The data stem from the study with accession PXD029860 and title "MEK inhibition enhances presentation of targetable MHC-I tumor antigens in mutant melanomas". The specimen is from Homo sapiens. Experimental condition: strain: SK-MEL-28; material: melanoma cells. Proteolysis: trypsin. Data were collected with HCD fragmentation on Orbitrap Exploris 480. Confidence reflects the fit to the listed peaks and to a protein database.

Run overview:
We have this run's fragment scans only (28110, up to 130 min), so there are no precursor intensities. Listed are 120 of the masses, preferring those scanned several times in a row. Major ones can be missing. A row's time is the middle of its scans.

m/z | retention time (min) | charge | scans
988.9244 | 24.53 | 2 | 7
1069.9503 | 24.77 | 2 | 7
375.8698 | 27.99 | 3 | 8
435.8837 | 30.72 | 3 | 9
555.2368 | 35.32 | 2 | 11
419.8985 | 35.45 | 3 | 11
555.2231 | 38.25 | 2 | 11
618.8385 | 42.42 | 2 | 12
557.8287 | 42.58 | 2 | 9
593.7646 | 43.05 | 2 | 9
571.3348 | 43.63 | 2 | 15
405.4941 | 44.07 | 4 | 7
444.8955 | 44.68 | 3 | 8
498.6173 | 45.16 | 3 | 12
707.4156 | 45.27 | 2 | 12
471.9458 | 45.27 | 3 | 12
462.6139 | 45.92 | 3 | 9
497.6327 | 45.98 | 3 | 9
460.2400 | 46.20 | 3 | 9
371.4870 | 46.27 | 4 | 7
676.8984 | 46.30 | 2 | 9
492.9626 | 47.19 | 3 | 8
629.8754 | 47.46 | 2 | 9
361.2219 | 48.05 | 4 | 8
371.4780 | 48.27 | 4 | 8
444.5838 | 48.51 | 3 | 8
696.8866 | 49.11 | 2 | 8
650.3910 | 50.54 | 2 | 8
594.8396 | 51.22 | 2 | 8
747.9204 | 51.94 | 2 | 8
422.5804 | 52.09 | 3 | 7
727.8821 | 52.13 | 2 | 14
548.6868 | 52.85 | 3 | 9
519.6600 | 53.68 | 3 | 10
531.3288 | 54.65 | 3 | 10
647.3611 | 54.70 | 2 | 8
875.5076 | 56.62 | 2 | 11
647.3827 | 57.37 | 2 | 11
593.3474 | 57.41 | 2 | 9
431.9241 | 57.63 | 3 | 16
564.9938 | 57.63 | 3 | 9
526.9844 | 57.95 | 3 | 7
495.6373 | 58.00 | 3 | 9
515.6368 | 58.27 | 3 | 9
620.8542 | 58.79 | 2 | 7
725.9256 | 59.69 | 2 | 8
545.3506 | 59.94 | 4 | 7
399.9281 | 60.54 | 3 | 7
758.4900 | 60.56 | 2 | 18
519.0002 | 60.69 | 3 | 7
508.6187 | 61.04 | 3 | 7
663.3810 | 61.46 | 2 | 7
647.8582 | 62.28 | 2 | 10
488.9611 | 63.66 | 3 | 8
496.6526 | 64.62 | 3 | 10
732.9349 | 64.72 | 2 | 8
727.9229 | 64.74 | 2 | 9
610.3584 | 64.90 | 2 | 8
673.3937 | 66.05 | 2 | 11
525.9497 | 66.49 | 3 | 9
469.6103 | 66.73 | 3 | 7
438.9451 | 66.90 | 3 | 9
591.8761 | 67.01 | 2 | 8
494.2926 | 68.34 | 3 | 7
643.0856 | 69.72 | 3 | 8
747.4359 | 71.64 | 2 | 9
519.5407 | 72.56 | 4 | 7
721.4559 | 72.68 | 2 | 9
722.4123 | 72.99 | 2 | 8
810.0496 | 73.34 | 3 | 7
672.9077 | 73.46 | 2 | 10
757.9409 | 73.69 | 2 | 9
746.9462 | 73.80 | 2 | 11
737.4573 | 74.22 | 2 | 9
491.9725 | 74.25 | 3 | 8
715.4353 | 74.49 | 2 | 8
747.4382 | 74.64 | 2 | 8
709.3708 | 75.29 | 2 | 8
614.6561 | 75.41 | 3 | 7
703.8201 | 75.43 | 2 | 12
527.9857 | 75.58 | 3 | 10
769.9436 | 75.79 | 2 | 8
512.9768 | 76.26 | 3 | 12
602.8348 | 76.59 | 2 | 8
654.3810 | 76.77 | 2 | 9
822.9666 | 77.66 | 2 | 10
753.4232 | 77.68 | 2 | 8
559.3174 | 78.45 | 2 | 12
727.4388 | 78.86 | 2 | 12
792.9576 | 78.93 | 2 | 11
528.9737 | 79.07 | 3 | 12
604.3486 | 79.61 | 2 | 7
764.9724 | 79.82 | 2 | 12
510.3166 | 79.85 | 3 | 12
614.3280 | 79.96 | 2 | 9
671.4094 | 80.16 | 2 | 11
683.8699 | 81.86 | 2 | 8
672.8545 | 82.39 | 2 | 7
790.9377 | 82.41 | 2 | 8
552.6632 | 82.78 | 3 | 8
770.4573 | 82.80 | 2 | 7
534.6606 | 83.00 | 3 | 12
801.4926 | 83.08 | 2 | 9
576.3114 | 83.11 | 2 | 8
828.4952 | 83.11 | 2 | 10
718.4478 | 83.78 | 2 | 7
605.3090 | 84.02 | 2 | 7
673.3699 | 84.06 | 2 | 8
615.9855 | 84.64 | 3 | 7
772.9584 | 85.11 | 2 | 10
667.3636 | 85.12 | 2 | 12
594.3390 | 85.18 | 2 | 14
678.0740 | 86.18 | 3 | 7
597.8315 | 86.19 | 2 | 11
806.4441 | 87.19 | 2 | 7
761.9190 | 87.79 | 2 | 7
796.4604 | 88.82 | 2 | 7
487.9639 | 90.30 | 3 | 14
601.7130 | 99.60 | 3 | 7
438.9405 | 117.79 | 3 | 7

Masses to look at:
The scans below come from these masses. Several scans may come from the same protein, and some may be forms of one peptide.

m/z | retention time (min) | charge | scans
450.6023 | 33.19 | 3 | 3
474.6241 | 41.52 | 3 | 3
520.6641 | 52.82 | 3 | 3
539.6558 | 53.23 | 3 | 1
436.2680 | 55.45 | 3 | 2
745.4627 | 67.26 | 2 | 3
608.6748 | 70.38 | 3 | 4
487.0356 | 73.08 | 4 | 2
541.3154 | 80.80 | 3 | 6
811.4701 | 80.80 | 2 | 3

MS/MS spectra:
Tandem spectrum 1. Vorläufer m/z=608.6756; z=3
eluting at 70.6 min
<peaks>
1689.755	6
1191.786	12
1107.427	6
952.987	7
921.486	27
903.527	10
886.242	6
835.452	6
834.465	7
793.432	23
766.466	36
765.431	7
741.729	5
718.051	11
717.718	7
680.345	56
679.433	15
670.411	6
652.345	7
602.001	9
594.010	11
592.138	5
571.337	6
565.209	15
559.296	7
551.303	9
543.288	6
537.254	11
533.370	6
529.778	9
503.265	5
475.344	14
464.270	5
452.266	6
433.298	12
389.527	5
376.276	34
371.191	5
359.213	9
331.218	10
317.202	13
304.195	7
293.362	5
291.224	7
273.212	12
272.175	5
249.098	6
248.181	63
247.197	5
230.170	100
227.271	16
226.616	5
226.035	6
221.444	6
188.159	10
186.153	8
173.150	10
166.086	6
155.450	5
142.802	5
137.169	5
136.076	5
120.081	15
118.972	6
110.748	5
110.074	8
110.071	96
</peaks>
Explained peaks: 230.170 whole tag; 110.071 imm. H; 680.345 b4; 766.466 y5; 376.276 y1; 921.486 b6; 793.432 b5; 679.433 y4; 120.081 imm. F; 475.344 y2; 317.202 b1; 903.527 y6; 529.778 b7^2; 551.303 b3; 765.431 a5; 452.266 y6^2; 371.191 int(EIQ)
Sequences that fit:
1) [TMT6plex]-SSFEIQHSGFVK[TMT6plex], 99%
Protein: E3 ubiquitin-protein ligase TRIP12 (TRIP12, Q14669)

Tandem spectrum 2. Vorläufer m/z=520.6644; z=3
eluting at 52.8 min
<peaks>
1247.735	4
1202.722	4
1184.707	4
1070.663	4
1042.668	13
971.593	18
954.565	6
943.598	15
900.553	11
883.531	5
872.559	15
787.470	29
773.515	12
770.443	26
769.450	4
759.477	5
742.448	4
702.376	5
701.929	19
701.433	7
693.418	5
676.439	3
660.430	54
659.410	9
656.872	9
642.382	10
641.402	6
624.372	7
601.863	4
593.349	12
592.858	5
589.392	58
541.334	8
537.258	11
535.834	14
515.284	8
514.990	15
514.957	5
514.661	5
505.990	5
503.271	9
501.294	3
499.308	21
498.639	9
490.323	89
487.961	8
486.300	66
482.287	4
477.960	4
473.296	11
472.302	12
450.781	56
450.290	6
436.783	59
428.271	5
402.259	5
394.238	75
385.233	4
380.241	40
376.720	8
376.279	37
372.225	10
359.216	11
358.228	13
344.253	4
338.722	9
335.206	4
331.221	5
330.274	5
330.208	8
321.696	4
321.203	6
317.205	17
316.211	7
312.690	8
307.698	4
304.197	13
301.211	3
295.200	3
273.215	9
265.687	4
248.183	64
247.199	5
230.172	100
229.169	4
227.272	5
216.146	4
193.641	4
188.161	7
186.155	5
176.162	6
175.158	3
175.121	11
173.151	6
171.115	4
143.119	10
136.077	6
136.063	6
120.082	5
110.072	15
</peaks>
Explained peaks: 230.172 whole tag; 490.323 y2; 394.238 b5^2; 486.300 b7^2; 589.392 y3; 450.781 b6^2; 660.430 y4; 376.279 y1; 787.470 b5; 770.443 b5-NH3; 971.593 b7; 872.559 a6; 514.990 prec-NH3^3; 943.598 a7; 535.834 b8^2; 1042.668 a8; 773.515 y5; 473.296 y2-NH3; 900.553 b6; 642.382 b4-NH3; 143.119 int(AV-CO); 659.410 b4; 541.334 b3-NH3; 330.208 b4^2; 954.565 b7-NH3; 321.203 b4-H2O^2; 641.402 b4-H2O; 883.531 b6-NH3; 759.477 a5; 514.661 prec-H2O^3; 592.858 b9^2; 1184.707 b9; 193.641 b1^2; 385.233 b5-H2O^2; 321.696 b4-NH3^2; 1070.663 b8; 171.115 int(AV); 295.200 y3^2
Sequences that fit:
1) [TMT6plex]-RTATQLAVNK[TMT6plex], 99%
Protein: T-complex protein 1 subunit eta (CCT7, Q99832)

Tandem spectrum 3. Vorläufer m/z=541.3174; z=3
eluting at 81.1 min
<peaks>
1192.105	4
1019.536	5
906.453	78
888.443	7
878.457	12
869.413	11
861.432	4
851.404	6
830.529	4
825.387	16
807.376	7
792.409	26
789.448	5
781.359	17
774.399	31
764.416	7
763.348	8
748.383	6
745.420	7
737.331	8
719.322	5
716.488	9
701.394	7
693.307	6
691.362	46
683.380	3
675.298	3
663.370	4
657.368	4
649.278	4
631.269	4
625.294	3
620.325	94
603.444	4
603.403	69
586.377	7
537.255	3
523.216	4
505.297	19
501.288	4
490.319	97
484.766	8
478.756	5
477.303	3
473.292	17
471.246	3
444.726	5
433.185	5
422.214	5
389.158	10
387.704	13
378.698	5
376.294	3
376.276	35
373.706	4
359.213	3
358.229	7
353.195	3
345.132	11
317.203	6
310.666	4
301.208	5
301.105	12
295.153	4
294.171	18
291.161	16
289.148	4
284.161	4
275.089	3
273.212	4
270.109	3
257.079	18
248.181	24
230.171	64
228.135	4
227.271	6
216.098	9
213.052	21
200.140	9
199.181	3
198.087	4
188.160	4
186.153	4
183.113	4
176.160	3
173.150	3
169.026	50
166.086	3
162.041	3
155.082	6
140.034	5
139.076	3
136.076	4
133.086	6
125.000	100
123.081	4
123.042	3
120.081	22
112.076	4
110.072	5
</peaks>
Explained peaks: 490.319 y2; 620.325 b4; 906.453 b7; 603.403 y3; 230.171 whole tag; 691.362 b5; 376.276 y1; 774.399 b6-H2O; 792.409 b6; 120.081 imm. F; 505.297 b3; 473.292 y2-NH3; 878.457 a7; 216.098 int(TN); 200.140 int(NI-CO); 716.488 y4; 888.443 b7-H2O; 764.416 a6; 358.229 b2; 586.377 y3-NH3; 1019.536 b8; 301.208 b1; 228.135 int(NI); 663.370 a5; 830.529 y5; 273.212 a1; 198.087 int(TN-H2O); 477.303 a3
Sequences that fit:
1) [TMT6plex]-AGFDATNILNK[TMT6plex], 99%
Protein: T-complex protein 1 subunit eta (CCT7, Q99832)

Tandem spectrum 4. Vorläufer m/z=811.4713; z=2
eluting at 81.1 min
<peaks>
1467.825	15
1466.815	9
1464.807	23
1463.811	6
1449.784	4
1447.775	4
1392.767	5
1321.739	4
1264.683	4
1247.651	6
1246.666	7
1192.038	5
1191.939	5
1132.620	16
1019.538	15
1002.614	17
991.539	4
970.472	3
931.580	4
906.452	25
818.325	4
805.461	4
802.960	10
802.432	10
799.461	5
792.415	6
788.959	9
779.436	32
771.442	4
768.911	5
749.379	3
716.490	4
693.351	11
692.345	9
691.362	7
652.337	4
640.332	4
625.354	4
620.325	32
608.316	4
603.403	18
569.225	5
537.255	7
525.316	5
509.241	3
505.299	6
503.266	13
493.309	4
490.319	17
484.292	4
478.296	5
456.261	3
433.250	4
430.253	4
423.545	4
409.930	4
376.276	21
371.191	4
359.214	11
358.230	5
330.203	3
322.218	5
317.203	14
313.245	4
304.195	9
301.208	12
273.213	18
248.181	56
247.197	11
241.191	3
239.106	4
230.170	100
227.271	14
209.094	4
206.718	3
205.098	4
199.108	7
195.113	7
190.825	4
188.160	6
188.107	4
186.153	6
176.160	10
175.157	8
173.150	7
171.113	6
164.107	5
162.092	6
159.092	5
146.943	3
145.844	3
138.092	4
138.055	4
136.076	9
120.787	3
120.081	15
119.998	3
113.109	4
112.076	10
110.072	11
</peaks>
The same neutral mass as scan 3, in a different charge state and at about the same time. Shared peaks include scan 3's b5, b6, b7, b8, y1, y2, y3 and y4.
Explained peaks: 230.170 whole tag; 620.325 b4; 906.452 b7; 376.276 y1; 273.213 a1; 603.403 y3; 490.319 y2; 1002.614 y7; 1132.620 b9; 1019.538 b8; 120.081 imm. F; 301.208 b1; 802.960 prec-NH3^2; 691.362 b5; 1246.666 b10; 505.299 b3; 792.415 b6; 358.230 b2; 991.539 a8; 1321.739 y10; 716.490 y4; 931.580 y6
Sequences that fit:
1) [TMT6plex]-AGFDATNILNK[TMT6plex], 99%
Protein: T-complex protein 1 subunit eta (CCT7, Q99832)

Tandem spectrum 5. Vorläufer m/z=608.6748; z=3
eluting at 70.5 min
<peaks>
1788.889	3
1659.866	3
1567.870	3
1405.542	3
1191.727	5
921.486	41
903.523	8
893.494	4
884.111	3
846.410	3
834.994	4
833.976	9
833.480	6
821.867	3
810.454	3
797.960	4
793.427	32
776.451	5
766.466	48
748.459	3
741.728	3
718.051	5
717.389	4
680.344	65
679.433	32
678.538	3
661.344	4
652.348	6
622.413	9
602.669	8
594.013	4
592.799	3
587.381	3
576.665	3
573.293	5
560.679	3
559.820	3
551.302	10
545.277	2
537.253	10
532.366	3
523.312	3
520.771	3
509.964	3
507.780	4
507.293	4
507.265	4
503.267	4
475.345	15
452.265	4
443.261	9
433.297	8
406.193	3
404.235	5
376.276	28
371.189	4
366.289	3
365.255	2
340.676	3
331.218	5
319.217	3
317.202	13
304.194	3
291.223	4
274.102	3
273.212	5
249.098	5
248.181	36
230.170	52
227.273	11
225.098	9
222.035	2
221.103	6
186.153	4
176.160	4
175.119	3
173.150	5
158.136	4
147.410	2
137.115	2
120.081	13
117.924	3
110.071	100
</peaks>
The same precursor as scan 1 and at about the same time. The peaks in common include that scan's b5, b6, y1, y2, y4, y5, y6 and y6^2.
Explained peaks: 110.071 imm. H; 680.344 b4; 230.170 whole tag; 766.466 y5; 921.486 b6; 679.433 y4; 793.427 b5; 376.276 y1; 475.345 y2; 120.081 imm. F; 317.202 b1; 551.302 b3; 443.261 y6-H2O^2; 225.098 int(HS); 622.413 y3; 903.523 y6; 602.669 prec-H2O^3; 652.348 a4; 573.293 b8^2; 404.235 b2; 371.189 int(EIQ); 452.265 y6^2; 893.494 a6; 507.780 y7-NH3^2; 507.293 y7-H2O^2; 748.459 y5-H2O; 592.799 b9-H2O^2; 520.771 b7-H2O^2; 523.312 a3
Sequences that fit:
1) [TMT6plex]-SSFEIQHSGFVK[TMT6plex], 99%
Protein: E3 ubiquitin-protein ligase TRIP12 (TRIP12, Q14669)

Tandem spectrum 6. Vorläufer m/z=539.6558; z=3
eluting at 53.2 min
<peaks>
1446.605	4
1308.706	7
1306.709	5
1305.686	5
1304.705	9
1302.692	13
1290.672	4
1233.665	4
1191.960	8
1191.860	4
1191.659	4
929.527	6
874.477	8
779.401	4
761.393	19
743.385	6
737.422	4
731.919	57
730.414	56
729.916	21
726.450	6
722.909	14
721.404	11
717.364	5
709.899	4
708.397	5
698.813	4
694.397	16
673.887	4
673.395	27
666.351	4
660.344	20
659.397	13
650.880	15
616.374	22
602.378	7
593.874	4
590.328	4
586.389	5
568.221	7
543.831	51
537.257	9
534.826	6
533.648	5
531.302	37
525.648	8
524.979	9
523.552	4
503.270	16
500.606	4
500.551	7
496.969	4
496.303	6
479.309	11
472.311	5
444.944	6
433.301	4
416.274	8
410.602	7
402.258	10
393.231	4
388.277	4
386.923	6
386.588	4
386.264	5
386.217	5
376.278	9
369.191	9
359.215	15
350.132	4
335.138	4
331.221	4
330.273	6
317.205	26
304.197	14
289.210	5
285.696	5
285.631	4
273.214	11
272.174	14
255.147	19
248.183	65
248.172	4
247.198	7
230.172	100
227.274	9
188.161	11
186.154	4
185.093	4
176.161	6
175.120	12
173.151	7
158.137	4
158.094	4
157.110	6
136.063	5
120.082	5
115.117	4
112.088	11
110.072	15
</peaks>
Explained peaks: 230.172 whole tag; 543.831 y7^2; 531.302 b3; 673.395 b8^2; 317.205 b1; 616.374 b7^2; 660.344 b4; 761.393 b5; 255.147 y2-NH3; 650.880 y9^2; 272.174 y2; 175.120 y1; 479.309 y6^2; 112.088 imm. R-NH3; 369.191 y3-NH3; 416.274 b2; 874.477 b6; 743.385 b5-H2O; 534.826 y7-H2O^2; 726.450 y4-NH3; 157.110 y1-H2O; 386.217 y3; 289.210 a1; 533.648 prec-H2O^3; 158.094 y1-NH3; 388.277 a2
Sequences that fit:
1) [TMT6plex]-SVDETIK[TMT6plex]NPR, 99%
Protein: T-complex protein 1 subunit eta (CCT7, Q99832)

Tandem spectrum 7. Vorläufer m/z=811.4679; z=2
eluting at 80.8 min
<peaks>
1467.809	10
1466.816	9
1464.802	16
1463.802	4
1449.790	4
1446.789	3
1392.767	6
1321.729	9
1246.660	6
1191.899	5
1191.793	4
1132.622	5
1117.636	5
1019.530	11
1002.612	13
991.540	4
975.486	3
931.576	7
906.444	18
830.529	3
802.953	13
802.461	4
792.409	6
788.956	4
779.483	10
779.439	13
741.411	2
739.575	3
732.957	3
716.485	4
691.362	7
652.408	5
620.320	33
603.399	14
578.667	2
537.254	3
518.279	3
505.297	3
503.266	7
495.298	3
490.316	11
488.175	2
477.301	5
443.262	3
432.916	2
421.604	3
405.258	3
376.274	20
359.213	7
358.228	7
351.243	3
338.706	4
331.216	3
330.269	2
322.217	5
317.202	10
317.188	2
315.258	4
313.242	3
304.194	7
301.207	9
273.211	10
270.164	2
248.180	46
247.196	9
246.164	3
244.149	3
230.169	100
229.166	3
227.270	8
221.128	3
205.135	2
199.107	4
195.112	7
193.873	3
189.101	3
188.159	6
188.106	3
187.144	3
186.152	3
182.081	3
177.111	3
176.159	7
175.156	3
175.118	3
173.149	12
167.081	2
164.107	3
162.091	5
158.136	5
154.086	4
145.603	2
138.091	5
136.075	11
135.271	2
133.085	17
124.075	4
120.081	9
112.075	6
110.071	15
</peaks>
The same precursor as scan 4 and at about the same time. Recurring here: scan 4's b10, y1, y2, y3, y4, y6, y7 and y10.
Explained peaks: 230.169 whole tag; 620.320 b4; 376.274 y1; 906.444 b7; 603.399 y3; 802.953 prec-NH3^2; 1002.612 y7; 490.316 y2; 1019.530 b8; 273.211 a1; 1321.729 y10; 120.081 imm. F; 301.207 b1; 931.576 y6; 691.362 b5; 358.228 b2; 1246.660 b10; 792.409 b6; 477.301 a3; 1132.622 b9; 1117.636 y8; 802.461 prec-H2O^2; 716.485 y4; 991.540 a8; 505.297 b3; 830.529 y5
Sequences that fit:
1) [TMT6plex]-AGFDATNILNK[TMT6plex], 99%
Protein: T-complex protein 1 subunit eta (CCT7, Q99832)

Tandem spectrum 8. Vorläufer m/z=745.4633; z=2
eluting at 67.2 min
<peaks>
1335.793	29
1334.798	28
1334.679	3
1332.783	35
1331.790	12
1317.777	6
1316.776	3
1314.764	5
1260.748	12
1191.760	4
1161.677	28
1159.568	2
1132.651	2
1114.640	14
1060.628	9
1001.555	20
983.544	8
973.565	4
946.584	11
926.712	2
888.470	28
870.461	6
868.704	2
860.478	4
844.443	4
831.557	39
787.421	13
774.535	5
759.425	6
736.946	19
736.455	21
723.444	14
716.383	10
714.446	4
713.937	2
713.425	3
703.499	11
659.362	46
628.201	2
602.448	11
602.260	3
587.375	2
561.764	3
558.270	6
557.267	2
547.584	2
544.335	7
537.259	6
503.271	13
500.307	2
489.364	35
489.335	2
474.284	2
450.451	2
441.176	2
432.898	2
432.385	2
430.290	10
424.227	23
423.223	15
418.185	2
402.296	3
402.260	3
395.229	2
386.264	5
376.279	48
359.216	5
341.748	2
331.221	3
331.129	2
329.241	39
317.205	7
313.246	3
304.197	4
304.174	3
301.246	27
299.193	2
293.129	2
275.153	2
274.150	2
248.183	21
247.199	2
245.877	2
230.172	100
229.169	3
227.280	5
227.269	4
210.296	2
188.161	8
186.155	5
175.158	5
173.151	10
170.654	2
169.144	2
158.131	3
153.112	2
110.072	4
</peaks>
Explained peaks: 230.172 whole tag; 376.279 y1; 659.362 b4; 831.557 y6; 489.364 y2; 888.470 b7; 736.455 prec-H2O^2; 1001.555 b8; 736.946 prec-NH3^2; 1114.640 b9; 787.421 b6; 703.499 y4; 946.584 y7; 602.448 y3; 716.383 b5; 430.290 b2; 1060.628 y8; 983.544 b8-H2O; 544.335 b3; 759.425 a6; 870.461 b7-H2O; 774.535 y5; 860.478 a7; 973.565 a8; 402.296 a2
Sequences that fit:
1) [TMT6plex]-ISNDGATILK[TMT6plex], 85%
2) [TMT6plex]-SINDGATILK[TMT6plex], 10%
Protein: T-complex protein 1 subunit eta (CCT7, Q99832)

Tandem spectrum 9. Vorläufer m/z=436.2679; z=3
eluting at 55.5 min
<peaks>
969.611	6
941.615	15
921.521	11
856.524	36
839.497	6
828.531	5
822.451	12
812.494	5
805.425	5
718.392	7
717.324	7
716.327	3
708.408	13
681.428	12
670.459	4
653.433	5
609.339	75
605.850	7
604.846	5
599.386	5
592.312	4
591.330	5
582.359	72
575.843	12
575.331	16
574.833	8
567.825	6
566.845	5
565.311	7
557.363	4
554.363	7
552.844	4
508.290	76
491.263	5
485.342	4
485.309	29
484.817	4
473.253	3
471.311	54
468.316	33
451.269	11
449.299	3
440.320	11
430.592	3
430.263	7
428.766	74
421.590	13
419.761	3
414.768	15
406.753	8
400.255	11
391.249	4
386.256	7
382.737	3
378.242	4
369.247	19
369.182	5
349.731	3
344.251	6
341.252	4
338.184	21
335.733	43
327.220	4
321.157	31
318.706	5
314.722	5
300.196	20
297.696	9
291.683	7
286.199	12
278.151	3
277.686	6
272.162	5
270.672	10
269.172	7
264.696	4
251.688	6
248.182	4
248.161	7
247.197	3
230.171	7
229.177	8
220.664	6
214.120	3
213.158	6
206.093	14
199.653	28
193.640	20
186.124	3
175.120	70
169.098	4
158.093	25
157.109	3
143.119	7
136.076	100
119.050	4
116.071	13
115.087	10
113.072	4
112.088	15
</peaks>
Explained peaks: 136.076 imm. Y; 508.290 y4; 609.339 y5; 428.766 b6^2; 582.359 b3-NH3; 175.120 y1; 856.524 b6; 468.316 b2-NH3; 321.157 y2-NH3; 485.309 b7^2; 158.093 y1-NH3; 338.184 y2; 193.640 b1^2; 300.196 b3^2; 941.615 a7; 112.088 imm. R-NH3; 708.408 y6; 822.451 y7; 681.428 b4-NH3; 921.521 y8; 400.255 b5^2; 451.269 y3; 430.263 prec-H2O^3; 291.683 b3-NH3^2; 230.171 whole tag; 969.611 b7; 839.497 b6-NH3; 599.386 b3; 805.425 y7-NH3; 828.531 a6; 566.845 b8^2; 272.162 int(TGI); 591.330 y5-H2O; 491.263 y4-NH3; 391.249 b5-H2O^2; 485.342 b2; 592.312 y5-NH3; 214.120 int(VN); 349.731 b4^2; 186.124 int(VN-CO); 430.592 prec-NH3^3; 157.109 y1-H2O; 419.761 b6-H2O^2
Sequences that fit:
1) [TMT6plex]-RVNVTGIYR, 99%
Protein: DNA replication licensing factor MCM4 (MCM4, P33991)

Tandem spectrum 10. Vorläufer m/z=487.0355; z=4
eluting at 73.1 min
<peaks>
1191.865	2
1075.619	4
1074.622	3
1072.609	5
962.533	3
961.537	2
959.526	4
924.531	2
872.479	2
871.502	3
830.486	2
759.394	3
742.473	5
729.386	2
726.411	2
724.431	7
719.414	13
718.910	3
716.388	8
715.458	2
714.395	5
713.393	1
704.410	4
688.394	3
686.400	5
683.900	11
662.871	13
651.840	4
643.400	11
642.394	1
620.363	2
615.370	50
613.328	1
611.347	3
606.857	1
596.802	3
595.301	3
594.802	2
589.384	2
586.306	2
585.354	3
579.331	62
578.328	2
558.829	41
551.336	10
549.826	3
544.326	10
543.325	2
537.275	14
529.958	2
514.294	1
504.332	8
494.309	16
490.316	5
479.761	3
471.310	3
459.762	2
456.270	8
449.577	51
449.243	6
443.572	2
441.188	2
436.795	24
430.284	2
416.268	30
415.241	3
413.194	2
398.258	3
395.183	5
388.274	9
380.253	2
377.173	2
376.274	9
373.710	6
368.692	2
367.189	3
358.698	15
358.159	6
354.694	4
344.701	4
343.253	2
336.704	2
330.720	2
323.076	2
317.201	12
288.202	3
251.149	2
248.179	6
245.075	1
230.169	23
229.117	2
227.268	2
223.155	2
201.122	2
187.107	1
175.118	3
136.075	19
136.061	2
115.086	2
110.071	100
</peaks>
Explained peaks: 110.071 imm. H; 579.331 b3; 615.370 y8^2; 558.829 y7^2; 416.268 b2; 436.795 y5^2; 230.169 whole tag; 136.075 imm. Y; 494.309 y6^2; 358.698 b4^2; 537.275 b7^2; 317.201 b1; 643.400 y3-NH3; 683.900 y9^2; 551.336 a3; 388.274 a2; 376.274 y1; 504.332 y2; 456.270 y9^3; 716.388 b4; 358.159 int(LED); 742.473 y4-NH3; 688.394 a4; 549.826 y7-H2O^2; 479.761 b6^2; 415.241 b5^2; 398.258 b2-H2O; 223.155 int(HL-CO); 251.149 int(HL); 330.720 y3^2; 229.117 int(DI); 201.122 int(DI-CO); 380.253 y4^2; 606.857 y8-NH3^2; 245.075 int(ED)
Sequences that fit:
1) [TMT6plex]-SVYHLEDIVRQK[TMT6plex], 99%
Protein: E3 ubiquitin-protein ligase TRIP12 (TRIP12, Q14669)

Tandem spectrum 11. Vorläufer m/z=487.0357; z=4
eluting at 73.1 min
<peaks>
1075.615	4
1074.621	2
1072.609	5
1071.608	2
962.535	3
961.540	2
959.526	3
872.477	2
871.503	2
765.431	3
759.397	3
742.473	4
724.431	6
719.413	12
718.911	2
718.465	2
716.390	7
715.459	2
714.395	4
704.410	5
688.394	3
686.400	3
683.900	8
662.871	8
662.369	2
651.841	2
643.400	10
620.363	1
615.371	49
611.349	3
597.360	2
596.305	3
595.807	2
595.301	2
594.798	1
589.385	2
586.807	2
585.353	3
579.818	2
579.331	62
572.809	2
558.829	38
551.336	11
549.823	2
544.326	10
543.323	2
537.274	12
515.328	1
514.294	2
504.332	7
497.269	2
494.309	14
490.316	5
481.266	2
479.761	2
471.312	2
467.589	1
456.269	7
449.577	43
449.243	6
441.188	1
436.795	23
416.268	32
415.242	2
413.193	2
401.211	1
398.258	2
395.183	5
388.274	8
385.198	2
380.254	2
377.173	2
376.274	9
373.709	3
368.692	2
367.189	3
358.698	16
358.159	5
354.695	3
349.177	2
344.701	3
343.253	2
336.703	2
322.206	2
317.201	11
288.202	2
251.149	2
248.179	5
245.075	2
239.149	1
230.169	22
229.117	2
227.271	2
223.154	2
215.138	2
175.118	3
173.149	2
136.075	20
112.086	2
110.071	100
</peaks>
The same precursor as scan 10 and at about the same time. Recurring here: that scan's y2, y4^2, y5^2, y6^2, y7^2, y8^2, y9^2 and y9^3.
Explained peaks: 110.071 imm. H; 579.331 b3; 615.371 y8^2; 558.829 y7^2; 416.268 b2; 436.795 y5^2; 230.169 whole tag; 136.075 imm. Y; 358.698 b4^2; 494.309 y6^2; 537.274 b7^2; 317.201 b1; 551.336 a3; 643.400 y3-NH3; 376.274 y1; 388.274 a2; 683.900 y9^2; 504.332 y2; 456.269 y9^3; 716.390 b4; 358.159 int(LED); 742.473 y4-NH3; 765.431 y10^2; 688.394 a4; 223.154 int(HL-CO); 479.761 b6^2; 245.075 int(ED); 549.823 y7-H2O^2; 415.242 b5^2; 398.258 b2-H2O; 380.254 y4^2; 251.149 int(HL); 481.266 b10^3; 112.086 imm. R-NH3; 229.117 int(DI); 322.206 y3-NH3^2
Sequences that fit:
1) [TMT6plex]-SVYHLEDIVRQK[TMT6plex], 99%
Protein: E3 ubiquitin-protein ligase TRIP12 (TRIP12, Q14669)

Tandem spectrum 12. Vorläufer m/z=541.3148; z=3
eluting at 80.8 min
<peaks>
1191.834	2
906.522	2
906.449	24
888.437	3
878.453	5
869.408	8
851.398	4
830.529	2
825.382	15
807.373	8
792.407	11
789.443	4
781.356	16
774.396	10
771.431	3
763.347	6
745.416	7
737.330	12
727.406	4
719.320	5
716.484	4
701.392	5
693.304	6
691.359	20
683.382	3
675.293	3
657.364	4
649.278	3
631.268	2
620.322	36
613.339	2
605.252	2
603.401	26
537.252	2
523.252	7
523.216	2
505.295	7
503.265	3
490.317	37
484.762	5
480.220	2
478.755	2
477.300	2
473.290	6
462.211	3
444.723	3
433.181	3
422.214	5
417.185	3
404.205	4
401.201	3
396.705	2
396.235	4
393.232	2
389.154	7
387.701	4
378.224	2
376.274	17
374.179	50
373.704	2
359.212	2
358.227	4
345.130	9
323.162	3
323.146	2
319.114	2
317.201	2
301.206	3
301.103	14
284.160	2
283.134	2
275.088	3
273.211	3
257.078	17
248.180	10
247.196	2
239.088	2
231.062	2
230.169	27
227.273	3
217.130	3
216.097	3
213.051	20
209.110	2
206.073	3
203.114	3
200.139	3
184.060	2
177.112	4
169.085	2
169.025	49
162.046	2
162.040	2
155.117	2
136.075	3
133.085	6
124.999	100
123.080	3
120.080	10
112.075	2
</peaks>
Same neutral mass as scan 7, in a different charge state and at about the same time. The peaks in common include scan 7's b5, b6, b7, y1, y2, y3, y4 and y5.
Explained peaks: 490.317 y2; 620.322 b4; 230.169 whole tag; 603.401 y3; 906.449 b7; 691.359 b5; 376.274 y1; 792.407 b6; 120.080 imm. F; 774.396 b6-H2O; 505.295 b3; 473.290 y2-NH3; 878.453 a7; 358.227 b2; 716.484 y4; 888.437 b7-H2O; 273.211 a1; 301.206 b1; 477.300 a3; 830.529 y5
Sequences that fit:
1) [TMT6plex]-AGFDATNILNK[TMT6plex], 99%
Protein: T-complex protein 1 subunit eta (CCT7, Q99832)

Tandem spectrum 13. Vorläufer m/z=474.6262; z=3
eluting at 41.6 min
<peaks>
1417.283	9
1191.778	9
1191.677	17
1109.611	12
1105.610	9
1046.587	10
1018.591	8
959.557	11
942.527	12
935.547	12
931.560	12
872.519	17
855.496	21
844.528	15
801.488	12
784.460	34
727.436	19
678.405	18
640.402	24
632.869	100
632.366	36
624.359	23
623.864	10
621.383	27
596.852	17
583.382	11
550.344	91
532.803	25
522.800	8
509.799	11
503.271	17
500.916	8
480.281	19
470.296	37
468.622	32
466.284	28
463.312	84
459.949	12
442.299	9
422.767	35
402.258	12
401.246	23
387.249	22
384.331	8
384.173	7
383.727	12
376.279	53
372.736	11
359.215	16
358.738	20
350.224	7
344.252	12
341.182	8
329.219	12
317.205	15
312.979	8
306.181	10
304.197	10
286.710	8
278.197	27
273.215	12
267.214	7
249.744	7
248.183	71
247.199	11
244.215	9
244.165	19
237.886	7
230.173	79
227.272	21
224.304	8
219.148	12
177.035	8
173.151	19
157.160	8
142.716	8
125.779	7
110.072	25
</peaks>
Explained peaks: 550.344 y3; 463.312 y2; 230.173 whole tag; 376.279 y1; 470.296 b2-NH3; 784.460 b6-NH3; 468.622 prec-H2O^3; 621.383 y4; 640.402 b4-NH3; 401.246 b6^2; 855.496 b7-NH3; 727.436 b5-NH3; 244.165 b2^2; 480.281 b8^2; 678.405 y5; 872.519 b7; 844.528 a7; 935.547 y8; 329.219 b4^2; 942.527 b8-NH3; 801.488 b6; 931.560 a8; 509.799 y9-H2O^2; 372.736 b5^2; 583.382 b3-NH3; 959.557 b8; 1046.587 b9; 1018.591 y9-H2O
Sequences that fit:
1) [TMT6plex]-RTIGSGASSK[TMT6plex], 99%
Protein: E3 ubiquitin-protein ligase TRIP12 (TRIP12, Q14669)

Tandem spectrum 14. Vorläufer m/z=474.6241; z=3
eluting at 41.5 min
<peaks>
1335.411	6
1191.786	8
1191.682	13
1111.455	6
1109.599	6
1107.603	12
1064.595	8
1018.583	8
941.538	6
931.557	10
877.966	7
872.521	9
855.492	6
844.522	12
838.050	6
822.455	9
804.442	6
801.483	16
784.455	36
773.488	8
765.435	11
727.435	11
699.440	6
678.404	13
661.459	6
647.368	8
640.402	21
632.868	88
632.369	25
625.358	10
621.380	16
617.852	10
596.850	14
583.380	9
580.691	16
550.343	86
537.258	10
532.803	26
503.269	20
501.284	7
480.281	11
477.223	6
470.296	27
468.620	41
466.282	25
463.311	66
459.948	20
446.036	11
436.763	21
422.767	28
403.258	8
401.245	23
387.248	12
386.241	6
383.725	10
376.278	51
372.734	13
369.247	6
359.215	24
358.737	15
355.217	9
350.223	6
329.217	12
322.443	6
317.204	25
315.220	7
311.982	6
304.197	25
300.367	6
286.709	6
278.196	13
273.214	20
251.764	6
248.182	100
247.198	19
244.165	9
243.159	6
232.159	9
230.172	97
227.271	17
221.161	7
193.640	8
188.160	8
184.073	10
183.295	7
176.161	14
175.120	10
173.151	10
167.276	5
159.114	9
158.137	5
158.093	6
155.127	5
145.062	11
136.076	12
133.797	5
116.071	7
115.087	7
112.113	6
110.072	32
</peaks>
Same precursor as scan 13 and at about the same time. Recurring here: that scan's b6^2, b7, b8^2, y1, y2, y3, y4 and y5.
Explained peaks: 230.172 whole tag; 550.343 y3; 463.311 y2; 376.278 y1; 468.620 prec-H2O^3; 784.455 b6-NH3; 470.296 b2-NH3; 401.245 b6^2; 436.763 b7^2; 640.402 b4-NH3; 621.380 y4; 801.483 b6; 372.734 b5^2; 678.404 y5; 844.522 a7; 329.217 b4^2; 727.435 b5-NH3; 480.281 b8^2; 765.435 y6; 822.455 y7; 872.521 b7; 583.380 b3-NH3; 232.159 y2^2; 244.165 b2^2; 193.640 b1^2; 773.488 a6; 1018.583 y9-H2O; 855.492 b7-NH3; 941.538 b8-H2O; 804.442 y7-H2O
Sequences that fit:
1) [TMT6plex]-RTIGSGASSK[TMT6plex], 99%
Protein: E3 ubiquitin-protein ligase TRIP12 (TRIP12, Q14669)

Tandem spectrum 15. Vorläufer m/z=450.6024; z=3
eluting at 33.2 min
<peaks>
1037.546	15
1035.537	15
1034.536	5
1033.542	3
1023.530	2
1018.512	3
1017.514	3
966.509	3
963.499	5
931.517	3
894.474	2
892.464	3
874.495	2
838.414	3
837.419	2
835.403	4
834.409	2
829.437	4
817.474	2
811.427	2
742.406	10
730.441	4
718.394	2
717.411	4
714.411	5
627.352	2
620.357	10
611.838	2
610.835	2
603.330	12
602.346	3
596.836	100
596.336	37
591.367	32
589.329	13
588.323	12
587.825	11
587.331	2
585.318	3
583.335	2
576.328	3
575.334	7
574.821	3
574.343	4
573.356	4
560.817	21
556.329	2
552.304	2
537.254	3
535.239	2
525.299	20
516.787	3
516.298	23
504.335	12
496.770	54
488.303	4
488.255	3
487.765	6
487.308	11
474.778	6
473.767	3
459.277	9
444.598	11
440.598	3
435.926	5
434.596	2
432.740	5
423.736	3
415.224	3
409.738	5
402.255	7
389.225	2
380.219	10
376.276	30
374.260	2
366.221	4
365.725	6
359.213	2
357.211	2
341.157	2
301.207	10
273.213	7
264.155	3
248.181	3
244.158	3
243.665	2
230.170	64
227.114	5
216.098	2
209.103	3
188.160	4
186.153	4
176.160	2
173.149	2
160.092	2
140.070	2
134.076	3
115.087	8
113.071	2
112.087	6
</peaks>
Explained peaks: 230.170 whole tag; 591.367 y3; 376.276 y1; 516.298 b4; 525.299 y8^2; 504.335 y2; 603.330 b5; 444.598 prec-H2O^3; 487.308 y2-NH3; 380.219 b6^2; 301.207 b1; 742.406 b6-NH3; 459.277 b3; 402.255 b2; 273.213 a1; 575.334 a5; 487.765 b8^2; 474.778 y7^2; 365.725 y4-NH3^2; 112.087 imm. R-NH3; 730.441 y4-NH3; 488.303 a4; 573.356 y3-H2O; 574.343 y3-NH3; 829.437 b7-NH3; 931.517 y7-NH3; 585.318 b5-H2O; 244.158 y2-NH3^2; 415.224 b7-NH3^2; 423.736 b7^2; 516.787 y8-NH3^2; 874.495 y6-NH3; 216.098 int(TGG); 374.260 a2; 817.474 y5-NH3
Sequences that fit:
1) [TMT6plex]-ATGGSRSQK[TMT6plex], 99%
Protein: E3 ubiquitin-protein ligase TRIP12 (TRIP12, Q14669)

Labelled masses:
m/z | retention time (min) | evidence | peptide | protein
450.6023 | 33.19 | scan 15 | [TMT6plex]-ATGGSRSQK[TMT6plex] | TRIP12
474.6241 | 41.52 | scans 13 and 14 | [TMT6plex]-RTIGSGASSK[TMT6plex] | TRIP12
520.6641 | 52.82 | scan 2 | [TMT6plex]-RTATQLAVNK[TMT6plex] | CCT7
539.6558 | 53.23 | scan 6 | [TMT6plex]-SVDETIK[TMT6plex]NPR | CCT7
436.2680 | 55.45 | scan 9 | [TMT6plex]-RVNVTGIYR | MCM4
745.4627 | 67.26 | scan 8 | [TMT6plex]-ISNDGATILK[TMT6plex] | CCT7
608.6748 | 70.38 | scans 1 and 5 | [TMT6plex]-SSFEIQHSGFVK[TMT6plex] | TRIP12
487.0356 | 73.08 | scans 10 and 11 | [TMT6plex]-SVYHLEDIVRQK[TMT6plex] | TRIP12
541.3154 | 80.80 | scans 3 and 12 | [TMT6plex]-AGFDATNILNK[TMT6plex] | CCT7
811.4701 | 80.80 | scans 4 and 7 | [TMT6plex]-AGFDATNILNK[TMT6plex] | CCT7

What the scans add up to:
- Scans 1, 5, 10, 11, 13, 14 and 15: 4 peptides of E3 ubiquitin-protein ligase TRIP12 (TRIP12, Q14669). These scans cover residues 140-148, 429-438, 1154-1165 and 1748-1759 of its 1992 residues.
- Scans 2, 3, 4, 6, 7, 8 and 12: 4 peptides of T-complex protein 1 subunit eta (CCT7, Q99832). These scans cover residues 58-67, 126-135, 453-463 and 515-524 of its 543 residues.